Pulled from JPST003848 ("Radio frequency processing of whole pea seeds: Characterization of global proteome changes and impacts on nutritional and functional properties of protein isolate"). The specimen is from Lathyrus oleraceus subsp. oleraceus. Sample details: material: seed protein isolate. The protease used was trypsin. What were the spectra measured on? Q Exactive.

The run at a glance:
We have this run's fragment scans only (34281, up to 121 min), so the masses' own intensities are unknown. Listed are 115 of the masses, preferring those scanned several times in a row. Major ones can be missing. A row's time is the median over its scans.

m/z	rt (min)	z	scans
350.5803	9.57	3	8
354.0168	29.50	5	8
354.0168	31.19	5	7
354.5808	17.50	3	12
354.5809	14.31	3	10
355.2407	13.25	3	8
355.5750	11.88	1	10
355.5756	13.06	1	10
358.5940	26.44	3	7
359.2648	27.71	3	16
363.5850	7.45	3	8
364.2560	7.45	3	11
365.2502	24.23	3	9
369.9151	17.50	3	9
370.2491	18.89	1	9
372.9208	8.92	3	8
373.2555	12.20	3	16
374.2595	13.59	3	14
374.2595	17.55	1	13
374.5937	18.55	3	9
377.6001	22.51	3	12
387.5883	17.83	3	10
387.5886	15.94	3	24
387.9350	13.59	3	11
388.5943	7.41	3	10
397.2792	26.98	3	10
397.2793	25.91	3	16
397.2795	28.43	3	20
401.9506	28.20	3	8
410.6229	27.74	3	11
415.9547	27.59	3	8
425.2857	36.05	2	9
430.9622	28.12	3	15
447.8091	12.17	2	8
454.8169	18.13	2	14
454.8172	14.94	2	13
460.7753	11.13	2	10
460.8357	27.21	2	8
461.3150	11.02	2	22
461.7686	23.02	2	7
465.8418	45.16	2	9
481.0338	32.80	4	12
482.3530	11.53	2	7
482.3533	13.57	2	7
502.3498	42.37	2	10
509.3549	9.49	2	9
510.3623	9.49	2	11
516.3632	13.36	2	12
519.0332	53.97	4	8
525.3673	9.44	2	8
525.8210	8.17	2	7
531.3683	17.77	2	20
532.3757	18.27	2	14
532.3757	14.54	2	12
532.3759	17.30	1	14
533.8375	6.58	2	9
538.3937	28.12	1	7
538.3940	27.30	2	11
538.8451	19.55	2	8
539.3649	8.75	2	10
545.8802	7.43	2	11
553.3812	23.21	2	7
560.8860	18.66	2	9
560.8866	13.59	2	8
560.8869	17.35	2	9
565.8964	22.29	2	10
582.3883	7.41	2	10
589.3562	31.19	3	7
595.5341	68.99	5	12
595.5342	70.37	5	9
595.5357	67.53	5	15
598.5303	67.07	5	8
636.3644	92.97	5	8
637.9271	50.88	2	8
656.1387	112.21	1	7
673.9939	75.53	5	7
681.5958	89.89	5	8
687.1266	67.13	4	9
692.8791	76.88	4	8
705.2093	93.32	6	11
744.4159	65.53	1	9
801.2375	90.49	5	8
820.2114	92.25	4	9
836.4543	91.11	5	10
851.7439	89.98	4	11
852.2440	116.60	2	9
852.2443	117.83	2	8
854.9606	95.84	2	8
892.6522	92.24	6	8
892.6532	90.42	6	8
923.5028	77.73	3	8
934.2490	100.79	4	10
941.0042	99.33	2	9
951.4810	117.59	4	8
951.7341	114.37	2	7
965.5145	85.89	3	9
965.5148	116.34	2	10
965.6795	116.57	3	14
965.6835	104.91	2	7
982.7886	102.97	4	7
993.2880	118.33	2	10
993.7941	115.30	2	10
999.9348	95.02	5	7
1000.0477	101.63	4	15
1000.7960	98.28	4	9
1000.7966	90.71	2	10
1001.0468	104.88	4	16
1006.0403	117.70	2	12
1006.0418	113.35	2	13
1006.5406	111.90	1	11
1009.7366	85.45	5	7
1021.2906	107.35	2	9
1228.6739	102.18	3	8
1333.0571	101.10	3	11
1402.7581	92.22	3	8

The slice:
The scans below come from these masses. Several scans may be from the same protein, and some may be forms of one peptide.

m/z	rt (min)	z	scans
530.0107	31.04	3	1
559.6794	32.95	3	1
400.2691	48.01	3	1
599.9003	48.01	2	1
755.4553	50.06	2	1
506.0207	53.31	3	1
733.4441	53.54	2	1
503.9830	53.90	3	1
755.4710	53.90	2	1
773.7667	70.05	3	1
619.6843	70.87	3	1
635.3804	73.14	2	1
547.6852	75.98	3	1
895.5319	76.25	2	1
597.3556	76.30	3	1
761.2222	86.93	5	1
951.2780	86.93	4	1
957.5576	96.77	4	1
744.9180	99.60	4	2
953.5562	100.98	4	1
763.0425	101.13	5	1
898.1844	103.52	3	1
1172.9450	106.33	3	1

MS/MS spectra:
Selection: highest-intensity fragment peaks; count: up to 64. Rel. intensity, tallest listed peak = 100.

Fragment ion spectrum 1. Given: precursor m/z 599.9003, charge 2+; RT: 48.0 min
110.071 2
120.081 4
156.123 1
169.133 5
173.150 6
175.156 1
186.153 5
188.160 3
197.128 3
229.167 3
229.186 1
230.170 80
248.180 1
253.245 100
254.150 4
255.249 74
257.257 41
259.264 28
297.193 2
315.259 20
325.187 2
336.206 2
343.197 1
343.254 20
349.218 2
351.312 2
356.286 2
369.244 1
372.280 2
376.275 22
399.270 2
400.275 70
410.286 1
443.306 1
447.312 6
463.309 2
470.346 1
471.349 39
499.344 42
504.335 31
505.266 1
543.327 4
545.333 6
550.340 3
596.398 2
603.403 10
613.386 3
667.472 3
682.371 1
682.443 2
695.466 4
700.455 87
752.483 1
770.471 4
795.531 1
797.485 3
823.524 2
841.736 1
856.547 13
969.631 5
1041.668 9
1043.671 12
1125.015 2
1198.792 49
Peaks accounted for: y_1 = 376.28, y_2 = 447.31, y_3 = 504.34, y_4 = 603.40, y_5 = 700.46, y_7 = 856.55, b_1 = 343.25, b_2 = 400.28, b_3 = 499.34, b_4 = 596.40, b_5 = 695.47, b_6 = 752.48, b_7 = 823.52, a_1 = 315.26, a_2 = 372.28, a_3 = 471.35, a_5 = 667.47, a_7 = 795.53, precursor = 1198.79, int(VP-CO) = 169.13, int(VP) = 197.13, int(GVP) = 254.15, int(PVGA) = 325.19, intact tag = 230.17
Top hit: (+229.16)-IGVPVGAK(+229.16), probability 99%
Source protein: Soyasapogenol B glucuronide galactosyltransferase (KIW84_034061, A0A9D4Y1Q5)

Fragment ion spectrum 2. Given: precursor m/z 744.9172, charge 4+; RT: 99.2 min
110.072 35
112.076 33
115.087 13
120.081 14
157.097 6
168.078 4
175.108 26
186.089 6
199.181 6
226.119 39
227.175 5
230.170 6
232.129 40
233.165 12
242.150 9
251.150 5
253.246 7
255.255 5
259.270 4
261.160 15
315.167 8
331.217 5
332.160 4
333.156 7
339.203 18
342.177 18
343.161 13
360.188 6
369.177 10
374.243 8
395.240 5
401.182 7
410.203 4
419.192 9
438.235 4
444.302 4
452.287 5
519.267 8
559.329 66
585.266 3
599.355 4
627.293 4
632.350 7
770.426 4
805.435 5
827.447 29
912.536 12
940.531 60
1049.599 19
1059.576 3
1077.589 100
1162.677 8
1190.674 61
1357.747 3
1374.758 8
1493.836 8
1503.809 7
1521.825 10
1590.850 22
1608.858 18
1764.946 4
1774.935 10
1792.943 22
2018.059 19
Peaks accounted for: none made
Top hit: unassigned

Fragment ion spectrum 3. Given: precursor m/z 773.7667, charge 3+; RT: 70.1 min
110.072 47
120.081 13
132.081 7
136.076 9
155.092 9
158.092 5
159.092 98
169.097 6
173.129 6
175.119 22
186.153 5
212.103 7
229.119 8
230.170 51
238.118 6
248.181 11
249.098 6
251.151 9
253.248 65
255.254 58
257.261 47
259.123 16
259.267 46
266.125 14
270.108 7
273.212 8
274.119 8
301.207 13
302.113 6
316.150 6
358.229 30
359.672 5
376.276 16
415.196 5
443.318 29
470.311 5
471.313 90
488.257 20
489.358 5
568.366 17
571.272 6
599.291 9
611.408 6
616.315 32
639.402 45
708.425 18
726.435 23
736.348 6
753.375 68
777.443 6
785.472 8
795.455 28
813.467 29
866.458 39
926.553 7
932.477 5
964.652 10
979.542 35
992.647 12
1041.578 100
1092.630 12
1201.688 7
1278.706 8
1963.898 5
Peaks accounted for: y_1 = 175.12, y_4 = 488.26, y_5 = 616.32, y_6 = 753.38, y_7 = 866.46, y_8 = 979.54, y_9 = 1092.63, y_10 = 1278.71, b_1 = 301.21, b_2 = 358.23, b_3 = 471.31, b_4 = 568.37, b_5 = 639.40, b_6 = 726.44, b_7 = 813.47, b_8 = 926.55, b_9 = 1041.58, y_1-NH3 = 158.09, y_5-NH3 = 599.29, y_6-NH3 = 736.35, b_6-H2O = 708.43, b_7-H2O = 795.46, a_1 = 273.21, a_3 = 443.32, a_5 = 611.41, a_7 = 785.47, int(PA) = 169.10, int(ID) = 229.12, int(LH) = 251.15, int(HQ) = 266.13, int(DW-CO) = 274.12, int(DW) = 302.11, int(SID) = 316.15, int(IDW) = 415.20, int(PASSID) = 571.27, Imm-H = 110.07, Imm-W = 159.09, intact tag = 230.17
Top hit: (+229.16)-AGLPASSIDWLLLHQANQR, probability 99%
Source protein: beta-ketoacyl-[acyl-carrier-protein] synthase III (KAS III, Q9FSD6)

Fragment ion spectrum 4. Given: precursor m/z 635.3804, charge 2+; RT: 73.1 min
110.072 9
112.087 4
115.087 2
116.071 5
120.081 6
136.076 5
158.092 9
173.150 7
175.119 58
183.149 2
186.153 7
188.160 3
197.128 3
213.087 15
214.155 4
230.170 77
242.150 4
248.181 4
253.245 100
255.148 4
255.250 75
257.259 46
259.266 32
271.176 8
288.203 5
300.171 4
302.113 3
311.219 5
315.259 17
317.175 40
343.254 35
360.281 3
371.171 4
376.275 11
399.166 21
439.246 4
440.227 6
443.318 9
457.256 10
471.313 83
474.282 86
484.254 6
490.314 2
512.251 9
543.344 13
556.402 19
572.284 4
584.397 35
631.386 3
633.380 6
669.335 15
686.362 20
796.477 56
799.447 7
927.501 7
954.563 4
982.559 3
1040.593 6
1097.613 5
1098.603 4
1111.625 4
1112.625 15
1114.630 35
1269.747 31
Peaks accounted for: y_1 = 175.12, y_2 = 288.20, y_3 = 474.28, y_5 = 686.36, y_6 = 799.45, y_7 = 927.50, b_1 = 343.25, b_2 = 471.31, b_3 = 584.40, b_5 = 796.48, b_6 = 982.56, y_1-NH3 = 158.09, y_2-NH3 = 271.18, y_3-NH3 = 457.26, y_4-NH3 = 572.28, y_5-NH3 = 669.34, a_1 = 315.26, a_2 = 443.32, a_3 = 556.40, a_6 = 954.56, precursor = 1269.75, int(PD) = 213.09, int(QI-CO) = 214.16, int(QI) = 242.15, int(WL) = 300.17, int(DW) = 302.11, int(PDW) = 399.17, int(IPDW) = 512.25, Imm-R-NH3 = 112.09, intact tag = 230.17
Top hit: (+229.16)-LQIPDWLR, probability 50%; else (+229.16)-LQLPDWLR, probability 50%
Leucine and isoleucine cannot be told apart here.
Source protein: Soyasapogenol B glucuronide galactosyltransferase (KIW84_034061, A0A9D4Y1Q5)

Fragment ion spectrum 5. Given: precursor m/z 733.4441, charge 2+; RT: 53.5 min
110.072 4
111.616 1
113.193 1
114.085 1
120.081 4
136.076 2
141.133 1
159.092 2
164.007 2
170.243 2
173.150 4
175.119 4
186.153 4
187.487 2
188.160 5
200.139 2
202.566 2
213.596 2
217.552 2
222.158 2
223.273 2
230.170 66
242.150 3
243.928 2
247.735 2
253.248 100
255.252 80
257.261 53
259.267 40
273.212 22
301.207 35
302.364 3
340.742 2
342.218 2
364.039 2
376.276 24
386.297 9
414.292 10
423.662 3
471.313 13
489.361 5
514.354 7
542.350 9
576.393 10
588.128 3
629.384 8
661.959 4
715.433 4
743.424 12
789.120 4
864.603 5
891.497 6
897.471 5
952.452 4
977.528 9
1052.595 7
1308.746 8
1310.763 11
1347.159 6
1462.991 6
Peaks accounted for: y_1 = 376.28, y_2 = 489.36, y_3 = 576.39, y_8 = 1052.60, b_1 = 301.21, b_2 = 414.29, b_3 = 471.31, b_4 = 542.35, b_5 = 629.38, b_6 = 743.42, b_8 = 977.53, a_1 = 273.21, a_2 = 386.30, a_4 = 514.35, a_6 = 715.43, int(IGA) = 242.15, Imm-F = 120.08, intact tag = 230.17
Top hit: (+229.16)-AIGASNFSIK(+229.16), probability 99%
Source protein: NADP-dependent oxidoreductase domain-containing protein (KIW84_053045, A0A9D4WP95)

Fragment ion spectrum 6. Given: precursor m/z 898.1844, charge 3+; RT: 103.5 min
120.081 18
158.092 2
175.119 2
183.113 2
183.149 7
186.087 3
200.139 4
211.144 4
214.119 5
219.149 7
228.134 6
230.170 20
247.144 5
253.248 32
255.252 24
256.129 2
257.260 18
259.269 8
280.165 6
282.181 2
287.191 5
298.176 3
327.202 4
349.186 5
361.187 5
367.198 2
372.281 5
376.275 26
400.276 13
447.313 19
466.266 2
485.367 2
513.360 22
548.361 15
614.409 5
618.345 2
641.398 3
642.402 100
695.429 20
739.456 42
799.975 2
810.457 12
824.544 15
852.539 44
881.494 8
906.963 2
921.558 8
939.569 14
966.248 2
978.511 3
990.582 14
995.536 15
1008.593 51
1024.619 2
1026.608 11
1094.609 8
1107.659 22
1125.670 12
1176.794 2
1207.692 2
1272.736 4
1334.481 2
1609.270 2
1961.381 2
Peaks accounted for: y_1 = 376.28, y_2 = 447.31, y_3 = 548.36, y_4 = 695.43, y_5 = 810.46, y_6 = 881.49, y_7 = 995.54, y_8 = 1094.61, y_9 = 1207.69, b_1 = 287.19, b_2 = 400.28, b_3 = 513.36, b_4 = 642.40, b_5 = 739.46, b_6 = 852.54, b_7 = 939.57, b_8 = 1026.61, b_9 = 1125.67, b_10 = 1272.74, y_7-NH3 = 978.51, b_7-H2O = 921.56, b_8-H2O = 1008.59, b_9-H2O = 1107.66, a_2 = 372.28, a_3 = 485.37, a_4 = 614.41, a_6 = 824.54, int(NA-CO) = 158.09, int(PI-CO) = 183.15, int(NA) = 186.09, int(NL-CO) = 200.14, int(PI) = 211.14, int(VN) = 214.12, int(VF-CO) = 219.15, int(NL) = 228.13, int(VF) = 247.14, int(PIS-H2O) = 280.17, int(PIS) = 298.18, int(VNL) = 327.20, int(FVN) = 361.19, Imm-F = 120.08, intact tag = 230.17
Top hit: (+229.16)-GLIEPISSVFVNLVNADFTAK(+229.16), probability 99%
Source protein: D-3-phosphoglycerate dehydrogenase (KIW84_065891, A0A9D4WGM7)

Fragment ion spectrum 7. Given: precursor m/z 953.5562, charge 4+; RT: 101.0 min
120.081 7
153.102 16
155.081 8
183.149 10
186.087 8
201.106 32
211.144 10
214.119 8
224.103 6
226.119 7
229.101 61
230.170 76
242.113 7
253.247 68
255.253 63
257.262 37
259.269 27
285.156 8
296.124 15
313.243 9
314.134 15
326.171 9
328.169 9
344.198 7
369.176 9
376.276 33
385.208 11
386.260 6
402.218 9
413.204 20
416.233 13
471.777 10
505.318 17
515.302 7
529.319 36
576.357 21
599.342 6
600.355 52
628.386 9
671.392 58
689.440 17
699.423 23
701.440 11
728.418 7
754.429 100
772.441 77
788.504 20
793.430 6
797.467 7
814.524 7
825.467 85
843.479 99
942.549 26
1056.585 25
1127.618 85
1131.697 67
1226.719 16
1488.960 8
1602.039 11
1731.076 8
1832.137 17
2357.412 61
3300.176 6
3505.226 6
Peaks accounted for: y_1 = 376.28, y_2 = 505.32, y_3 = 576.36, y_4 = 689.44, y_5 = 788.50, y_8 = 1131.70, y_9 = 1488.96, y_10 = 1602.04, y_11 = 1731.08, y_12 = 1832.14, y_17 = 2357.41, b_2 = 416.23, b_3 = 529.32, b_4 = 600.36, b_5 = 671.39, b_6 = 772.44, b_7 = 843.48, b_8 = 942.55, b_9 = 1056.59, b_10 = 1127.62, b_6-H2O = 754.43, b_7-H2O = 825.47, int(NA) = 186.09, int(PM-CO) = 201.11, int(VN) = 214.12, int(PM) = 229.10, int(AVN) = 285.16, int(PSE-H2O) = 296.12, int(PSE) = 314.13, int(PMV) = 328.17, int(PFV) = 344.20, int(ELAA) = 385.21, int(VPSE) = 413.20, int(TELK(+229.16)) = 701.44, Imm-F = 120.08, intact tag = 230.17
Top hit: (+229.16)-GELAATAVNAPMVPSEVLTELK(+229.16)PFVVLAEK(+229.16), probability 99%
Source protein: D-3-phosphoglycerate dehydrogenase (KIW84_065891, A0A9D4WGM7)

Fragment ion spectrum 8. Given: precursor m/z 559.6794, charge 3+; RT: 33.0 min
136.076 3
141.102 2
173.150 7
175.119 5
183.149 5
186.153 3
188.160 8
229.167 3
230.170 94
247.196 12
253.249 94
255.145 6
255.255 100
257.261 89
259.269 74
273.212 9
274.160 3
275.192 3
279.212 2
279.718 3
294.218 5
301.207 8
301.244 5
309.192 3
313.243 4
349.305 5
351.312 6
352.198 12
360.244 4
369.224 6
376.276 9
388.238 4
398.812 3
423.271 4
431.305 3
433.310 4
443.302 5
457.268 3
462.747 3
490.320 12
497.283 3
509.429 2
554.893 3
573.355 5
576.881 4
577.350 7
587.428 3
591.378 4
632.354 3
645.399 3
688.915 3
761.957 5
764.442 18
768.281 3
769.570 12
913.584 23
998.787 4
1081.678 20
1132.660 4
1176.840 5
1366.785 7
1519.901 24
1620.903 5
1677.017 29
Peaks accounted for: y_1 = 175.12, y_3 = 369.22, y_4 = 497.28, y_7 = 764.44, y_10(2+) = 645.40, y_11(2+) = 688.92, b_1 = 301.21, b_2 = 388.24, b_5 = 913.58, b_7 = 1081.68, y_2-NH3 = 255.15, y_3-NH3 = 352.20, a_1 = 273.21, a_2 = 360.24, precursor = 1677.02, intact tag = 230.17
Top hit: (+229.16)-ASPAK(+229.16)PAVQPPR, probability 90%
Source protein: Uncharacterized protein (KIW84_073440, A0A9D4VQ33)

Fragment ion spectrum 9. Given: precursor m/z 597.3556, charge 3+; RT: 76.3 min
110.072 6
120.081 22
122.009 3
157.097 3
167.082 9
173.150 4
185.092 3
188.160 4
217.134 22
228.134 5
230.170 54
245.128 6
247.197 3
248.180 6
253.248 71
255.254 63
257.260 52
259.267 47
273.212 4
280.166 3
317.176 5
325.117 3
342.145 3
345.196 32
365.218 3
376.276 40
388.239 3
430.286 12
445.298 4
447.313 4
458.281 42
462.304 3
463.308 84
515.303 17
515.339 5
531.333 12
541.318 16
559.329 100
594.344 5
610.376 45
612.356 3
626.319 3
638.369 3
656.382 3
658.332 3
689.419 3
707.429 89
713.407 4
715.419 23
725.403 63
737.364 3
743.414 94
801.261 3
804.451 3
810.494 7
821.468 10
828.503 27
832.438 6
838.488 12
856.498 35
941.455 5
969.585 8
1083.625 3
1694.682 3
Peaks accounted for: y_1 = 376.28, y_2 = 463.31, y_3 = 610.38, y_4 = 707.43, y_5 = 821.47, b_1 = 345.20, b_2 = 458.28, b_3 = 559.33, b_4 = 656.38, b_5 = 743.41, b_6 = 856.50, b_7 = 969.59, b_8 = 1083.63, y_2-H2O = 445.30, y_4-H2O = 689.42, y_5-NH3 = 804.45, b_3-H2O = 541.32, b_4-H2O = 638.37, b_5-H2O = 725.40, b_6-H2O = 838.49, a_2 = 430.29, a_3 = 531.33, a_5 = 715.42, a_6 = 828.50, int(PS-CO) = 157.10, int(PS-H2O) = 167.08, int(PS) = 185.09, int(PF-CO) = 217.13, int(LN) = 228.13, int(PF) = 245.13, Imm-F = 120.08, intact tag = 230.17
Top hit: (+229.16)-DLTPSILNPFSK(+229.16), probability 99%
Source protein: glycerophosphodiester phosphodiesterase (KIW84_020282, A0A9D5B2C6)

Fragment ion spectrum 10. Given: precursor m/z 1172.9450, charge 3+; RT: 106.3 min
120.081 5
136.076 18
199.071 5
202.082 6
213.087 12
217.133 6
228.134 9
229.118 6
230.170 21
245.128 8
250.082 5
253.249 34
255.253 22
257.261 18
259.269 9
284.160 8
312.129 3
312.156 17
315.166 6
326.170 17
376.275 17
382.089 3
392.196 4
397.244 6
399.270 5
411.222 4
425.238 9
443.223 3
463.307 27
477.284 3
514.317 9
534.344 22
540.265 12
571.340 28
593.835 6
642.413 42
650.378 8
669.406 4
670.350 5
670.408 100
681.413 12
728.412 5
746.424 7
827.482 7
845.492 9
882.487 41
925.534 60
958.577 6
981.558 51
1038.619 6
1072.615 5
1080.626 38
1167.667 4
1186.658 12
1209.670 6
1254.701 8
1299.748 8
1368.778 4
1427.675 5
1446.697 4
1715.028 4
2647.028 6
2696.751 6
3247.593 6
Peaks accounted for: y_1 = 376.28, y_2 = 463.31, y_3 = 534.34, y_4 = 681.41, y_6 = 925.53, y_7 = 1038.62, y_8 = 1167.67, y_9 = 1254.70, b_3 = 514.32, b_4 = 571.34, b_5 = 670.41, b_7 = 882.49, b_8 = 981.56, b_9 = 1080.63, b_10 = 1209.67, b_12-H2O = 1427.68, a_5 = 642.41, int(SN) = 202.08, int(PD) = 213.09, int(PF-CO) = 217.13, int(LN) = 228.13, int(VE) = 229.12, int(PF) = 245.13, int(VPD) = 312.16, int(VQS) = 315.17, int(PFF) = 392.20, int(VPDV) = 411.22, int(QSNI) = 443.22, int(PDVVE) = 540.27, Imm-F = 120.08, Imm-Y = 136.08, intact tag = 230.17
Top hit: [+229.1629]-GLNGVPDVVEC[+45.9877]SYVQSNIISELPFFASK[+229.1629], probability 90%
Source protein: Malate dehydrogenase (KIW84_044187, A0A9D5AQ33)

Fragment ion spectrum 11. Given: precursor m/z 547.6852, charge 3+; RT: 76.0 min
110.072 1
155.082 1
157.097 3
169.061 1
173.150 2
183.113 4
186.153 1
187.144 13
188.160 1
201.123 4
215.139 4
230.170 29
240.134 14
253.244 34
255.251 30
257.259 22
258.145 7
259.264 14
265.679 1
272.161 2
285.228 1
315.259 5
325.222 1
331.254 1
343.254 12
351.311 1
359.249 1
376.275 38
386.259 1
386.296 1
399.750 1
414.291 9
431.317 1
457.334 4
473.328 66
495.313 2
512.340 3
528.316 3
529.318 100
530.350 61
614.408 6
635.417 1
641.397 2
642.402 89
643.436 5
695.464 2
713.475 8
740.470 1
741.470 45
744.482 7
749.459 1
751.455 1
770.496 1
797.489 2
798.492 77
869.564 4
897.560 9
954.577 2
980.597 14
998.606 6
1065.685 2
Peaks accounted for: y_1 = 376.28, y_2 = 473.33, y_3 = 530.35, y_3(2+) = 265.68, y_4 = 643.44, y_5 = 744.48, b_1 = 343.25, b_2 = 414.29, b_3 = 529.32, b_4 = 642.40, b_5 = 741.47, b_6 = 798.49, b_7 = 897.56, b_8 = 998.61, y_1-NH3 = 359.25, y_3-H2O = 512.34, b_8-H2O = 980.60, a_1 = 315.26, a_2 = 386.30, a_4 = 614.41, a_5 = 713.48, a_6 = 770.50, a_7 = 869.56, int(GP) = 155.08, int(VG) = 157.10, int(VT-H2O) = 183.11, int(TL-CO) = 187.14, int(VT) = 201.12, int(TL) = 215.14, int(GVT-H2O) = 240.13, int(GVT) = 258.15, int(TLG) = 272.16, intact tag = 230.17
Top hit: (+229.16)-LADLVGVTLGPK(+229.16), probability 99%
Source protein: RuBisCO large subunit-binding protein subunit beta, chloroplastic (P08927)

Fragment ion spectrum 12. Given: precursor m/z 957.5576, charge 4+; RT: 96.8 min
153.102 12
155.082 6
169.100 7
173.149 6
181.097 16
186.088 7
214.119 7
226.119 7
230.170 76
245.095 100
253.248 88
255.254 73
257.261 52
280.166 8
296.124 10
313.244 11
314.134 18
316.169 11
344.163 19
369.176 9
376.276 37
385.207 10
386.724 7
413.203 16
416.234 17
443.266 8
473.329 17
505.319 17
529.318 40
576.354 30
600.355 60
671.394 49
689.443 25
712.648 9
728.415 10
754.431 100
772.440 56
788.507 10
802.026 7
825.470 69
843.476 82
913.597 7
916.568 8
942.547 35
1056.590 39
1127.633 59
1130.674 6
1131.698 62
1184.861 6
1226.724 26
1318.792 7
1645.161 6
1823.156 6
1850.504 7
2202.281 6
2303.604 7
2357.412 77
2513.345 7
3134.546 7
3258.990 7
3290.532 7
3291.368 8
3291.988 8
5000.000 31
Compared with scan 7, this peptide measures about 16.01 Da heavier. Recurring here: that scan's b_10, y_1, y_2, y_3, y_4, y_5, y_8 and y_17.
Peaks accounted for: y_1 = 376.28, y_2 = 505.32, y_3 = 576.35, y_4 = 689.44, y_5 = 788.51, y_8 = 1131.70, y_12(2+) = 916.57, y_16(2+) = 1130.67, y_17 = 2357.41, b_2 = 416.23, b_3 = 529.32, b_4 = 600.36, b_5 = 671.39, b_6 = 772.44, b_7 = 843.48, b_8 = 942.55, b_9 = 1056.59, b_10 = 1127.63, y_3-NH3(2+) = 280.17, b_6-H2O = 754.43, b_7-H2O = 825.47, int(NA) = 186.09, int(VN) = 214.12, int(PM(+15.99)) = 245.10, int(PSE-H2O) = 296.12, int(PSE) = 314.13, int(PM(+15.99)V) = 344.16, int(ELAA) = 385.21, int(VPSE) = 413.20, int(PFVV) = 443.27, intact tag = 230.17
Top hit: (+229.16)-GELAATAVNAPM(+15.99)VPSEVLTELK(+229.16)PFVVLAEK(+229.16), probability 99%
Source protein: D-3-phosphoglycerate dehydrogenase (KIW84_065891, A0A9D4WGM7)

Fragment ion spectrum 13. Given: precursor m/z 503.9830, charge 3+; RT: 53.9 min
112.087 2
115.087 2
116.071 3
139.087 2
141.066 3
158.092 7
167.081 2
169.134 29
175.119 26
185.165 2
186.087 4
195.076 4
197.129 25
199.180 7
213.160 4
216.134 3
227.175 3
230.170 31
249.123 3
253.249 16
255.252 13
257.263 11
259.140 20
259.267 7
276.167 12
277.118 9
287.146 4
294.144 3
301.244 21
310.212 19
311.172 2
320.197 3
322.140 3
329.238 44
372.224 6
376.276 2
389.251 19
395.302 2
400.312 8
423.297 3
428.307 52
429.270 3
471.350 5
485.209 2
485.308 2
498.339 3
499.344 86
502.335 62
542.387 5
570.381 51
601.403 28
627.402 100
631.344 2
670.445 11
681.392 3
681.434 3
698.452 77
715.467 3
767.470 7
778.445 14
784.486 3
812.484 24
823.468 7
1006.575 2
Peaks accounted for: y_1 = 175.12, y_2 = 276.17, y_3 = 389.25, y_4 = 502.34, y_5 = 601.40, b_1 = 329.24, b_2 = 428.31, b_3 = 499.34, b_4 = 570.38, b_5 = 627.40, b_7 = 812.48, y_1-NH3 = 158.09, y_2-NH3 = 259.14, y_3-NH3 = 372.22, y_4-NH3 = 485.31, y_6-NH3 = 681.43, a_1 = 301.24, a_2 = 400.31, a_3 = 471.35, a_4 = 542.39, a_7 = 784.49, int(PV-CO) = 169.13, int(VL-CO) = 185.17, int(AN) = 186.09, int(PV) = 197.13, int(LI-CO) = 199.18, int(VL) = 213.16, int(LI) = 227.18, int(PVL) = 310.21, int(NPV) = 311.17, int(PVLI) = 423.30, Imm-R-NH3 = 112.09, intact tag = 230.17
Top hit: (+229.16)-VVAAGANPVLITR, probability 99%
Source protein: RuBisCO large subunit-binding protein subunit beta, chloroplastic (P08927)

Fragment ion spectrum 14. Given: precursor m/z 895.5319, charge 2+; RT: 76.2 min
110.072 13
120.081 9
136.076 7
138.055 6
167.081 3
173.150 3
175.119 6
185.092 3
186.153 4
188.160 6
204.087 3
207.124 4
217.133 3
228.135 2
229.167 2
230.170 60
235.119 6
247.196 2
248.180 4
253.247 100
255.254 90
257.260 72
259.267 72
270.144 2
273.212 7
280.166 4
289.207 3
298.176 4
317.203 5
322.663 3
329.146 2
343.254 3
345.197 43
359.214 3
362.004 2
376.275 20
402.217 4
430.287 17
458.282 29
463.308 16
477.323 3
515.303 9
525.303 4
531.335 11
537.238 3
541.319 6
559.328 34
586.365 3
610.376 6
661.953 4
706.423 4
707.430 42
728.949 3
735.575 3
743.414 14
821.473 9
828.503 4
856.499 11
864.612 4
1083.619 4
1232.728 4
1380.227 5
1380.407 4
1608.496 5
Same neutral mass as scan 9, in a different charge state and at about the same time. Shared peaks include scan 9's b_5, b_6, b_8, y_1, y_2, y_3, y_4 and y_5.
Peaks accounted for: y_1 = 376.28, y_2 = 463.31, y_3 = 610.38, y_4 = 707.43, y_5 = 821.47, b_1 = 345.20, b_2 = 458.28, b_3 = 559.33, b_5 = 743.41, b_6 = 856.50, b_8 = 1083.62, b_3-H2O = 541.32, a_1 = 317.20, a_2 = 430.29, a_3 = 531.34, a_6 = 828.50, int(PSI-H2O) = 280.17, int(PSI) = 298.18, int(PSILN) = 525.30, Imm-F = 120.08, intact tag = 230.17
Top hit: (+229.16)-DLTPSILNPFSK(+229.16), probability 99%
Source protein: glycerophosphodiester phosphodiesterase (KIW84_020282, A0A9D5B2C6)

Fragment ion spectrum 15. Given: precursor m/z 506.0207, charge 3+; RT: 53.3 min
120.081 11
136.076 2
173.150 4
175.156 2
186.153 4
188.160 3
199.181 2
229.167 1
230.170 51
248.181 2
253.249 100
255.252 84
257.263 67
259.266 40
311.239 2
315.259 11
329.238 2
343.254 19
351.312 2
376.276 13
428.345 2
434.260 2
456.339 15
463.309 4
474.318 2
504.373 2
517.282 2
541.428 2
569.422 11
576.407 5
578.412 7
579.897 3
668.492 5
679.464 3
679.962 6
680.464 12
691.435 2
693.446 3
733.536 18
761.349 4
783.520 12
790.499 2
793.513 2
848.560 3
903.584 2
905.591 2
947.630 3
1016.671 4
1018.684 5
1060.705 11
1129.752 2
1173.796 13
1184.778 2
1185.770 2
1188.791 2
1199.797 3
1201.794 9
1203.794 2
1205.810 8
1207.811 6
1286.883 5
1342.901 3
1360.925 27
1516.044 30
Peaks accounted for: y_1 = 376.28, y_2 = 733.54, y_3 = 848.56, y_4 = 947.63, y_4(2+) = 474.32, y_5 = 1060.71, y_6 = 1173.80, b_1 = 343.25, b_2 = 456.34, b_3 = 569.42, b_4 = 668.49, b_5 = 783.52, a_1 = 315.26, a_2 = 428.35, a_3 = 541.43, precursor = 1516.04, intact tag = 230.17
Top hit: (+229.16)-LLLVDK(+229.16)K(+229.16), probability 99%
Source protein: RuBisCO large subunit-binding protein subunit beta, chloroplastic (P08927)

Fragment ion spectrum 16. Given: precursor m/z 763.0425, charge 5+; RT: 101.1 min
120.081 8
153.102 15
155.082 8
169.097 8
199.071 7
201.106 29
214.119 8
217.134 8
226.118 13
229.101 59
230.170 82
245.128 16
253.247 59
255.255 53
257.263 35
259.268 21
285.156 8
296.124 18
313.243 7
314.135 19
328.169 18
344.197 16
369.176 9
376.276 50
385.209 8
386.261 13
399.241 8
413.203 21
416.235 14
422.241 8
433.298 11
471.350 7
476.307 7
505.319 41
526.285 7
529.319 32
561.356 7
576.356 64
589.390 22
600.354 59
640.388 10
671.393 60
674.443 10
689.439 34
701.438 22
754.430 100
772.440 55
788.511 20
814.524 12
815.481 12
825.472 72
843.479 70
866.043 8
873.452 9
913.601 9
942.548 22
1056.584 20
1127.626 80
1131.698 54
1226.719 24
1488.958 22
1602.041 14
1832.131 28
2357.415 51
Same neutral mass as scan 7, in a different charge state and at about the same time. Shared peaks include scan 7's y_3, y_4, y_5, y_8, y_9, y_10, y_12 and y_17.
Peaks accounted for: y_1 = 376.28, y_2 = 505.32, y_3 = 576.36, y_4 = 689.44, y_5 = 788.51, y_8 = 1131.70, y_9 = 1488.96, y_10 = 1602.04, y_11(2+) = 866.04, y_12 = 1832.13, y_17 = 2357.42, b_2 = 416.24, b_3 = 529.32, b_4 = 600.35, b_5 = 671.39, b_6 = 772.44, b_7 = 843.48, b_8 = 942.55, b_9 = 1056.58, b_10 = 1127.63, b_6-H2O = 754.43, b_7-H2O = 825.47, a_7 = 815.48, int(AP) = 169.10, int(PM-CO) = 201.11, int(VN) = 214.12, int(PF-CO) = 217.13, int(PM) = 229.10, int(PF) = 245.13, int(AVN) = 285.16, int(PSE-H2O) = 296.12, int(PSE) = 314.14, int(PMV) = 328.17, int(PFV) = 344.20, int(ELAA) = 385.21, int(VPSE) = 413.20, int(LK(+229.16)) = 471.35, int(PSEVL) = 526.29, int(TELK(+229.16)) = 701.44, Imm-F = 120.08, intact tag = 230.17
Top hit: (+229.16)-GELAATAVNAPMVPSEVLTELK(+229.16)PFVVLAEK(+229.16), probability 99%
Source protein: D-3-phosphoglycerate dehydrogenase (KIW84_065891, A0A9D4WGM7)

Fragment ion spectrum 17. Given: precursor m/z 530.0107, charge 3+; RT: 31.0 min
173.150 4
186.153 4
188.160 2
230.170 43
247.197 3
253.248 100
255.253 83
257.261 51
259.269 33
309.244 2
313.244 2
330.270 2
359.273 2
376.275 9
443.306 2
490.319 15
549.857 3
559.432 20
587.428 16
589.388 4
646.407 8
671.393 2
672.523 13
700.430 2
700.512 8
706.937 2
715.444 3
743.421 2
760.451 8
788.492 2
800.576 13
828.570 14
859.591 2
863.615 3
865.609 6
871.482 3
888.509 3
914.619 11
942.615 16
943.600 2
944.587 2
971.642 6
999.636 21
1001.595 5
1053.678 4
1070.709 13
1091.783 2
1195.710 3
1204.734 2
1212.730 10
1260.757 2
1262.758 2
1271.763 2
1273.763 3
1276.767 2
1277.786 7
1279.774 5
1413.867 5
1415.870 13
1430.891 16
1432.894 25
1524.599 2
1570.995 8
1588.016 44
Peaks accounted for: y_1 = 376.28, y_2 = 490.32, y_3 = 589.39, y_4 = 646.41, y_5 = 760.45, y_6 = 888.51, y_7 = 1001.60, b_1 = 587.43, b_2 = 700.51, b_3 = 828.57, b_4 = 942.62, b_5 = 999.64, b_6(2+) = 549.86, y_5-NH3 = 743.42, y_6-NH3 = 871.48, b_7-NH3 = 1195.71, a_1 = 559.43, a_2 = 672.52, a_3 = 800.58, a_4 = 914.62, a_5 = 971.64, precursor = 1588.02, intact tag = 230.17
Top hit: (+229.16)-K(+229.16)LQNGVNK(+229.16), probability 99%
Source protein: RuBisCO large subunit-binding protein subunit beta, chloroplastic (P08927)

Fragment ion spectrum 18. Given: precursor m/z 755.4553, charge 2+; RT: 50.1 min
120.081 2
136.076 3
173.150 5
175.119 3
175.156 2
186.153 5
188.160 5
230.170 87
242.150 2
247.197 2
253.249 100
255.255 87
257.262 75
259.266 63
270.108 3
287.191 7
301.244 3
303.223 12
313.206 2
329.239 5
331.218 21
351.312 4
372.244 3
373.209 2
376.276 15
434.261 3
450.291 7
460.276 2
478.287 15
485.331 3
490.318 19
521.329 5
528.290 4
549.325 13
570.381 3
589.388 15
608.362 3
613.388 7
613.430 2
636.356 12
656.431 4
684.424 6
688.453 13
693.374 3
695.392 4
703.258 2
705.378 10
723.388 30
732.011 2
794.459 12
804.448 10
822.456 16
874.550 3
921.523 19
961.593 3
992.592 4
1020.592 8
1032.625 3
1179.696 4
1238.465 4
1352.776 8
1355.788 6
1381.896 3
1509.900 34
Peaks accounted for: y_1 = 376.28, y_2 = 490.32, y_3 = 589.39, y_4 = 688.45, y_6 = 874.55, y_7 = 961.59, y_8 = 1032.63, y_9 = 1179.70, b_1 = 331.22, b_2 = 478.29, b_3 = 549.33, b_4 = 636.36, b_5 = 723.39, b_6 = 822.46, b_7 = 921.52, b_8 = 1020.59, b_2-H2O = 460.28, b_5-H2O = 705.38, b_6-H2O = 804.45, a_1 = 303.22, a_2 = 450.29, a_3 = 521.33, a_4 = 608.36, a_5 = 695.39, a_6 = 794.46, a_8 = 992.59, precursor = 1509.90, int(SSVV) = 373.21, Imm-F = 120.08, intact tag = 230.17
Top hit: (+229.16)-TFASSVVVNK(+229.16), probability 99%
Source protein: glycerophosphodiester phosphodiesterase (KIW84_020282, A0A9D5B2C6)

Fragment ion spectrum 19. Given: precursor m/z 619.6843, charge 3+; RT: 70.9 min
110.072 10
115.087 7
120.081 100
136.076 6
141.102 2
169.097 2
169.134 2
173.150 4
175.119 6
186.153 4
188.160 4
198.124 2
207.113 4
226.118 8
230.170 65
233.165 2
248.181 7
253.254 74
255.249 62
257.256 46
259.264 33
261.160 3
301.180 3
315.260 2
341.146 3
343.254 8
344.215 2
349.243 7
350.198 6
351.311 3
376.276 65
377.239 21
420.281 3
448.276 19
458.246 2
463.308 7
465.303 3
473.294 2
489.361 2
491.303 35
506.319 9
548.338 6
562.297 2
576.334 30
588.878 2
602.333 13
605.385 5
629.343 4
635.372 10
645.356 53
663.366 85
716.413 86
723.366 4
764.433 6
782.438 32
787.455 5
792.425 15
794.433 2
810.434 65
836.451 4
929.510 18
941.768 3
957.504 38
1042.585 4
Peaks accounted for: y_1 = 376.28, y_2 = 491.30, y_4 = 716.41, y_5 = 787.46, b_1 = 377.24, b_2 = 448.28, b_3 = 576.33, b_4 = 663.37, b_5 = 810.43, b_6 = 957.50, y_2-H2O = 473.29, y_3-NH3 = 602.33, y_3-H2O(2+) = 301.18, y_4-NH3(2+) = 350.20, b_4-H2O = 645.36, b_5-H2O = 792.43, a_1 = 349.24, a_2 = 420.28, a_3 = 548.34, a_4 = 635.37, a_5 = 782.44, a_6 = 929.51, int(AP-CO) = 141.10, int(AP) = 169.10, int(PQ-CO) = 198.12, int(PQ) = 226.12, int(FL-CO) = 233.17, int(FL) = 261.16, int(PQD) = 341.15, Imm-F = 120.08, intact tag = 230.17
Top hit: (+229.16)-FAQSFFLAPQDK(+229.16), probability 99%
Source protein: Uncharacterized protein (KIW84_073440, A0A9D4VQ33)

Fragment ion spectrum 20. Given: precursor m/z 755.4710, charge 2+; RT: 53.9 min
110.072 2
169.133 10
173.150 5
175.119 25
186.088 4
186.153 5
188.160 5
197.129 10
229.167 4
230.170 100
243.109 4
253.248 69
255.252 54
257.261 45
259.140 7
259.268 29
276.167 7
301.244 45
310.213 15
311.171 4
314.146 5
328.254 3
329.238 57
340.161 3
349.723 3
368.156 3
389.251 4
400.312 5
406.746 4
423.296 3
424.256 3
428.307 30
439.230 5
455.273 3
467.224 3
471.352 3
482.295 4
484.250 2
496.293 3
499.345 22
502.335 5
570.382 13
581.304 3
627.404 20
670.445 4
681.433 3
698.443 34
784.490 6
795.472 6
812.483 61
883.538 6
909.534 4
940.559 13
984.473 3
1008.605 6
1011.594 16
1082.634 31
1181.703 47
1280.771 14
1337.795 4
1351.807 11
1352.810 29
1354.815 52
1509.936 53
Same neutral mass as scan 13, at another charge and at about the same time. Recurring here: scan 13's b_3, b_4, b_5, b_7, y_1, y_2, y_3 and y_4.
Peaks accounted for: y_1 = 175.12, y_2 = 276.17, y_3 = 389.25, y_4 = 502.34, y_8 = 883.54, y_9 = 940.56, y_10 = 1011.59, y_11 = 1082.63, y_12 = 1181.70, b_1 = 329.24, b_2 = 428.31, b_3 = 499.35, b_4 = 570.38, b_5 = 627.40, b_6 = 698.44, b_7 = 812.48, b_8 = 909.53, b_9 = 1008.61, y_2-NH3 = 259.14, y_6-NH3 = 681.43, y_7-NH3 = 795.47, a_1 = 301.24, a_2 = 400.31, a_3 = 471.35, a_6 = 670.45, a_7 = 784.49, precursor = 1509.94, int(PV-CO) = 169.13, int(AN) = 186.09, int(PV) = 197.13, int(GAN) = 243.11, int(PVL) = 310.21, int(NPV) = 311.17, int(AGAN) = 314.15, int(GANP) = 340.16, int(PVLI) = 423.30, int(NPVL) = 424.26, intact tag = 230.17
Top hit: (+229.16)-VVAAGANPVLITR, probability 99%
Source protein: RuBisCO large subunit-binding protein subunit beta, chloroplastic (P08927)

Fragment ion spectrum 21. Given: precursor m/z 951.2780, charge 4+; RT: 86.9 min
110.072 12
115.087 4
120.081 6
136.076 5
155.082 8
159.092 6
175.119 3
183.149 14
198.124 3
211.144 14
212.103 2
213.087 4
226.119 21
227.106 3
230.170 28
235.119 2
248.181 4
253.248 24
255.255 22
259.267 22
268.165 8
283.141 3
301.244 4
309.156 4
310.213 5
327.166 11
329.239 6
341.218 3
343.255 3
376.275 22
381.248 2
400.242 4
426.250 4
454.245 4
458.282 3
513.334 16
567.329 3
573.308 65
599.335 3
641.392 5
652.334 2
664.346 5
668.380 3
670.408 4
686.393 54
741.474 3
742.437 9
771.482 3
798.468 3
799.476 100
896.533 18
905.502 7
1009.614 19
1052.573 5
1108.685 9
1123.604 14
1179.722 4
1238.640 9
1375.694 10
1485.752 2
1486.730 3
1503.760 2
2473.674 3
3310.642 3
Peaks accounted for: y_1 = 376.28, y_2 = 513.33, y_3 = 641.39, y_4 = 742.44, y_5 = 905.50, y_6 = 1052.57, y_7 = 1123.60, y_8 = 1238.64, y_9 = 1375.69, y_10 = 1503.76, b_1 = 329.24, b_2 = 458.28, b_3 = 573.31, b_4 = 686.39, b_5 = 799.48, b_6 = 896.53, b_7 = 1009.61, b_8 = 1108.69, b_9 = 1179.72, y_10-H2O = 1485.75, y_10-NH3 = 1486.73, b_4-H2O = 668.38, a_1 = 301.24, a_5 = 771.48, int(PG) = 155.08, int(LP-CO) = 183.15, int(PQ-CO) = 198.12, int(LP) = 211.14, int(PQ) = 226.12, int(VAP) = 268.17, int(PQT-H2O) = 309.16, int(PIV) = 310.21, int(PQT) = 327.17, int(LNI) = 341.22, int(PIVA) = 381.25, int(PGLW) = 454.25, int(PGLWL) = 567.33, Imm-H = 110.07, Imm-F = 120.08, Imm-Y = 136.08, Imm-W = 159.09, intact tag = 230.17
Top hit: (+229.16)-VEDILPIVAPQTPGLWLNIQHDAFYTQHK(+229.16), probability 99%
Source protein: glycerophosphodiester phosphodiesterase (KIW84_020282, A0A9D5B2C6)

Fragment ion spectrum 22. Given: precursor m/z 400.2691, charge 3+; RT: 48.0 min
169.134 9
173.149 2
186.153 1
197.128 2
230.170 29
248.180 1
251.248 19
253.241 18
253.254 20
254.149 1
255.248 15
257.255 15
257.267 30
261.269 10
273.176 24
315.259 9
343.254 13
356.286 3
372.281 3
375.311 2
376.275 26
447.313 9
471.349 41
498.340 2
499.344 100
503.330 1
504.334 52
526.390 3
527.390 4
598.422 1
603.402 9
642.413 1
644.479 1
Same neutral mass as scan 1, at another charge and at about the same time. Recurring here: scan 1's b_1, b_3, y_1, y_2, y_3 and y_4.
Peaks accounted for: y_1 = 376.28, y_2 = 447.31, y_3 = 504.33, y_4 = 603.40, b_1 = 343.25, b_3 = 499.34, a_1 = 315.26, a_2 = 372.28, a_3 = 471.35, int(VP-CO) = 169.13, int(VP) = 197.13, int(GVP) = 254.15, intact tag = 230.17
Top hit: (+229.16)-IGVPVGAK(+229.16), probability 99%
Source protein: Soyasapogenol B glucuronide galactosyltransferase (KIW84_034061, A0A9D4Y1Q5)

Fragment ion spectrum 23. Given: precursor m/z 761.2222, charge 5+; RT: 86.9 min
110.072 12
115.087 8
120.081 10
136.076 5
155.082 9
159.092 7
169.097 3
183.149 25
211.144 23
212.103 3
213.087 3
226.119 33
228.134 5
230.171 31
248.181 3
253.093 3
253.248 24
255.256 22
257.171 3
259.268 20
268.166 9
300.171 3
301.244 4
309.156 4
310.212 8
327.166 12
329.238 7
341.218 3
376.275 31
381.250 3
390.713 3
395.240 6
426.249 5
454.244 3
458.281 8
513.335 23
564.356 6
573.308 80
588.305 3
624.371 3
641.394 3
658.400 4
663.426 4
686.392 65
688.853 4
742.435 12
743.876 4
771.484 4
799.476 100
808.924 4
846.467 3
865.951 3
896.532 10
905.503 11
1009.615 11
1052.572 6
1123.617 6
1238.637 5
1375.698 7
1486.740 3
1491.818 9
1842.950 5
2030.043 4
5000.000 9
The same neutral mass as scan 21, in a different charge state and at about the same time. The peaks in common include scan 21's y_2, y_3, y_4, y_5, y_6, y_7, y_8 and y_9.
Peaks accounted for: y_1 = 376.28, y_2 = 513.34, y_2(2+) = 257.17, y_3 = 641.39, y_4 = 742.44, y_5 = 905.50, y_6 = 1052.57, y_7 = 1123.62, y_8 = 1238.64, y_9 = 1375.70, y_11(2+) = 808.92, y_12(2+) = 865.95, y_14 = 2030.04, b_1 = 329.24, b_2 = 458.28, b_3 = 573.31, b_4 = 686.39, b_5 = 799.48, b_6 = 896.53, b_7 = 1009.62, y_3-NH3 = 624.37, y_10-NH3 = 1486.74, a_1 = 301.24, a_4 = 658.40, a_5 = 771.48, int(PG) = 155.08, int(AP) = 169.10, int(LP-CO) = 183.15, int(LP) = 211.14, int(PQ) = 226.12, int(LN) = 228.13, int(HD) = 253.09, int(VAP) = 268.17, int(LW) = 300.17, int(PQT-H2O) = 309.16, int(PIV) = 310.21, int(PQT) = 327.17, int(LNI) = 341.22, int(PIVA) = 381.25, int(PGLW) = 454.24, Imm-H = 110.07, Imm-F = 120.08, Imm-Y = 136.08, Imm-W = 159.09, intact tag = 230.17
Top hit: (+229.16)-VEDILPIVAPQTPGLWLNIQHDAFYTQHK(+229.16), probability 99%
Source protein: glycerophosphodiester phosphodiesterase (KIW84_020282, A0A9D5B2C6)

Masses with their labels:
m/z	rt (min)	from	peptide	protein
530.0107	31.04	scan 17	(+229.16)-K(+229.16)LQNGVNK(+229.16)	RuBisCO large subunit-binding protein subunit beta, chloroplastic (P08927)
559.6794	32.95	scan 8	(+229.16)-ASPAK(+229.16)PAVQPPR	Uncharacterized protein (A0A9D4VQ33)
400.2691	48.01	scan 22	(+229.16)-IGVPVGAK(+229.16)	Soyasapogenol B glucuronide galactosyltransferase (A0A9D4Y1Q5)
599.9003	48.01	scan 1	(+229.16)-IGVPVGAK(+229.16)	Soyasapogenol B glucuronide galactosyltransferase (A0A9D4Y1Q5)
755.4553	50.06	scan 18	(+229.16)-TFASSVVVNK(+229.16)	glycerophosphodiester phosphodiesterase (A0A9D5B2C6)
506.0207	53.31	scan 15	(+229.16)-LLLVDK(+229.16)K(+229.16)	RuBisCO large subunit-binding protein subunit beta, chloroplastic (P08927)
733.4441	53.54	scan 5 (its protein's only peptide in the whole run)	(+229.16)-AIGASNFSIK(+229.16)	NADP-dependent oxidoreductase domain-containing protein (A0A9D4WP95) (rests on one peptide)
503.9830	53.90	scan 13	(+229.16)-VVAAGANPVLITR	RuBisCO large subunit-binding protein subunit beta, chloroplastic (P08927)
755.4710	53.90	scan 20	(+229.16)-VVAAGANPVLITR	RuBisCO large subunit-binding protein subunit beta, chloroplastic (P08927)
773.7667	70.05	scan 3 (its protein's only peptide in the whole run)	(+229.16)-AGLPASSIDWLLLHQANQR	KAS III (rests on one peptide)
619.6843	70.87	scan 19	(+229.16)-FAQSFFLAPQDK(+229.16)	Uncharacterized protein (A0A9D4VQ33)
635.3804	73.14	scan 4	(+229.16)-LQIPDWLR (I or L uncertain)	Soyasapogenol B glucuronide galactosyltransferase (A0A9D4Y1Q5)
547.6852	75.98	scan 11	(+229.16)-LADLVGVTLGPK(+229.16)	RuBisCO large subunit-binding protein subunit beta, chloroplastic (P08927)
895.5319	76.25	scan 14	(+229.16)-DLTPSILNPFSK(+229.16)	glycerophosphodiester phosphodiesterase (A0A9D5B2C6)
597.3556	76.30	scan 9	(+229.16)-DLTPSILNPFSK(+229.16)	glycerophosphodiester phosphodiesterase (A0A9D5B2C6)
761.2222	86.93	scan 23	(+229.16)-VEDILPIVAPQTPGLWLNIQHDAFYTQHK(+229.16)	glycerophosphodiester phosphodiesterase (A0A9D5B2C6)
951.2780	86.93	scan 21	(+229.16)-VEDILPIVAPQTPGLWLNIQHDAFYTQHK(+229.16)	glycerophosphodiester phosphodiesterase (A0A9D5B2C6)
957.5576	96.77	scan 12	(+229.16)-GELAATAVNAPM(+15.99)VPSEVLTELK(+229.16)PFVVLAEK(+229.16)	D-3-phosphoglycerate dehydrogenase (A0A9D4WGM7)
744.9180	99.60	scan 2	unassigned	-
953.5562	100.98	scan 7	(+229.16)-GELAATAVNAPMVPSEVLTELK(+229.16)PFVVLAEK(+229.16)	D-3-phosphoglycerate dehydrogenase (A0A9D4WGM7)
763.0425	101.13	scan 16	(+229.16)-GELAATAVNAPMVPSEVLTELK(+229.16)PFVVLAEK(+229.16)	D-3-phosphoglycerate dehydrogenase (A0A9D4WGM7)
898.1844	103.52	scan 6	(+229.16)-GLIEPISSVFVNLVNADFTAK(+229.16)	D-3-phosphoglycerate dehydrogenase (A0A9D4WGM7)
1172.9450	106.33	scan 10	[+229.1629]-GLNGVPDVVEC[+45.9877]SYVQSNIISELPFFASK[+229.1629]	Malate dehydrogenase (A0A9D5AQ33)

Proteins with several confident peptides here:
- Scans 1, 4 and 22: 2 peptides of Soyasapogenol B glucuronide galactosyltransferase (KIW84_034061, A0A9D4Y1Q5). These scans cover residues 191-198 and 411-418 of its 500 residues.
- Scans 6, 7, 12 and 16: 2 peptides of D-3-phosphoglycerate dehydrogenase (KIW84_065891, A0A9D4WGM7). These scans cover residues 354-383 and 426-446 of its 592 residues.
- Scans 8 and 19: 2 peptides of Uncharacterized protein (KIW84_073440, A0A9D4VQ33). These scans cover residues 109-120 and 257-268 of its 465 residues.
- Scans 9, 14, 18, 21 and 23: 3 peptides of glycerophosphodiester phosphodiesterase (KIW84_020282, A0A9D5B2C6). These scans cover residues 157-185, 449-460 and 575-584 of its 758 residues.
- Scans 11, 13, 15, 17 and 20: 4 peptides of RuBisCO large subunit-binding protein subunit beta, chloroplastic (P08927). These scans cover residues 64-83, 155-167 and 268-274 of its 595 residues.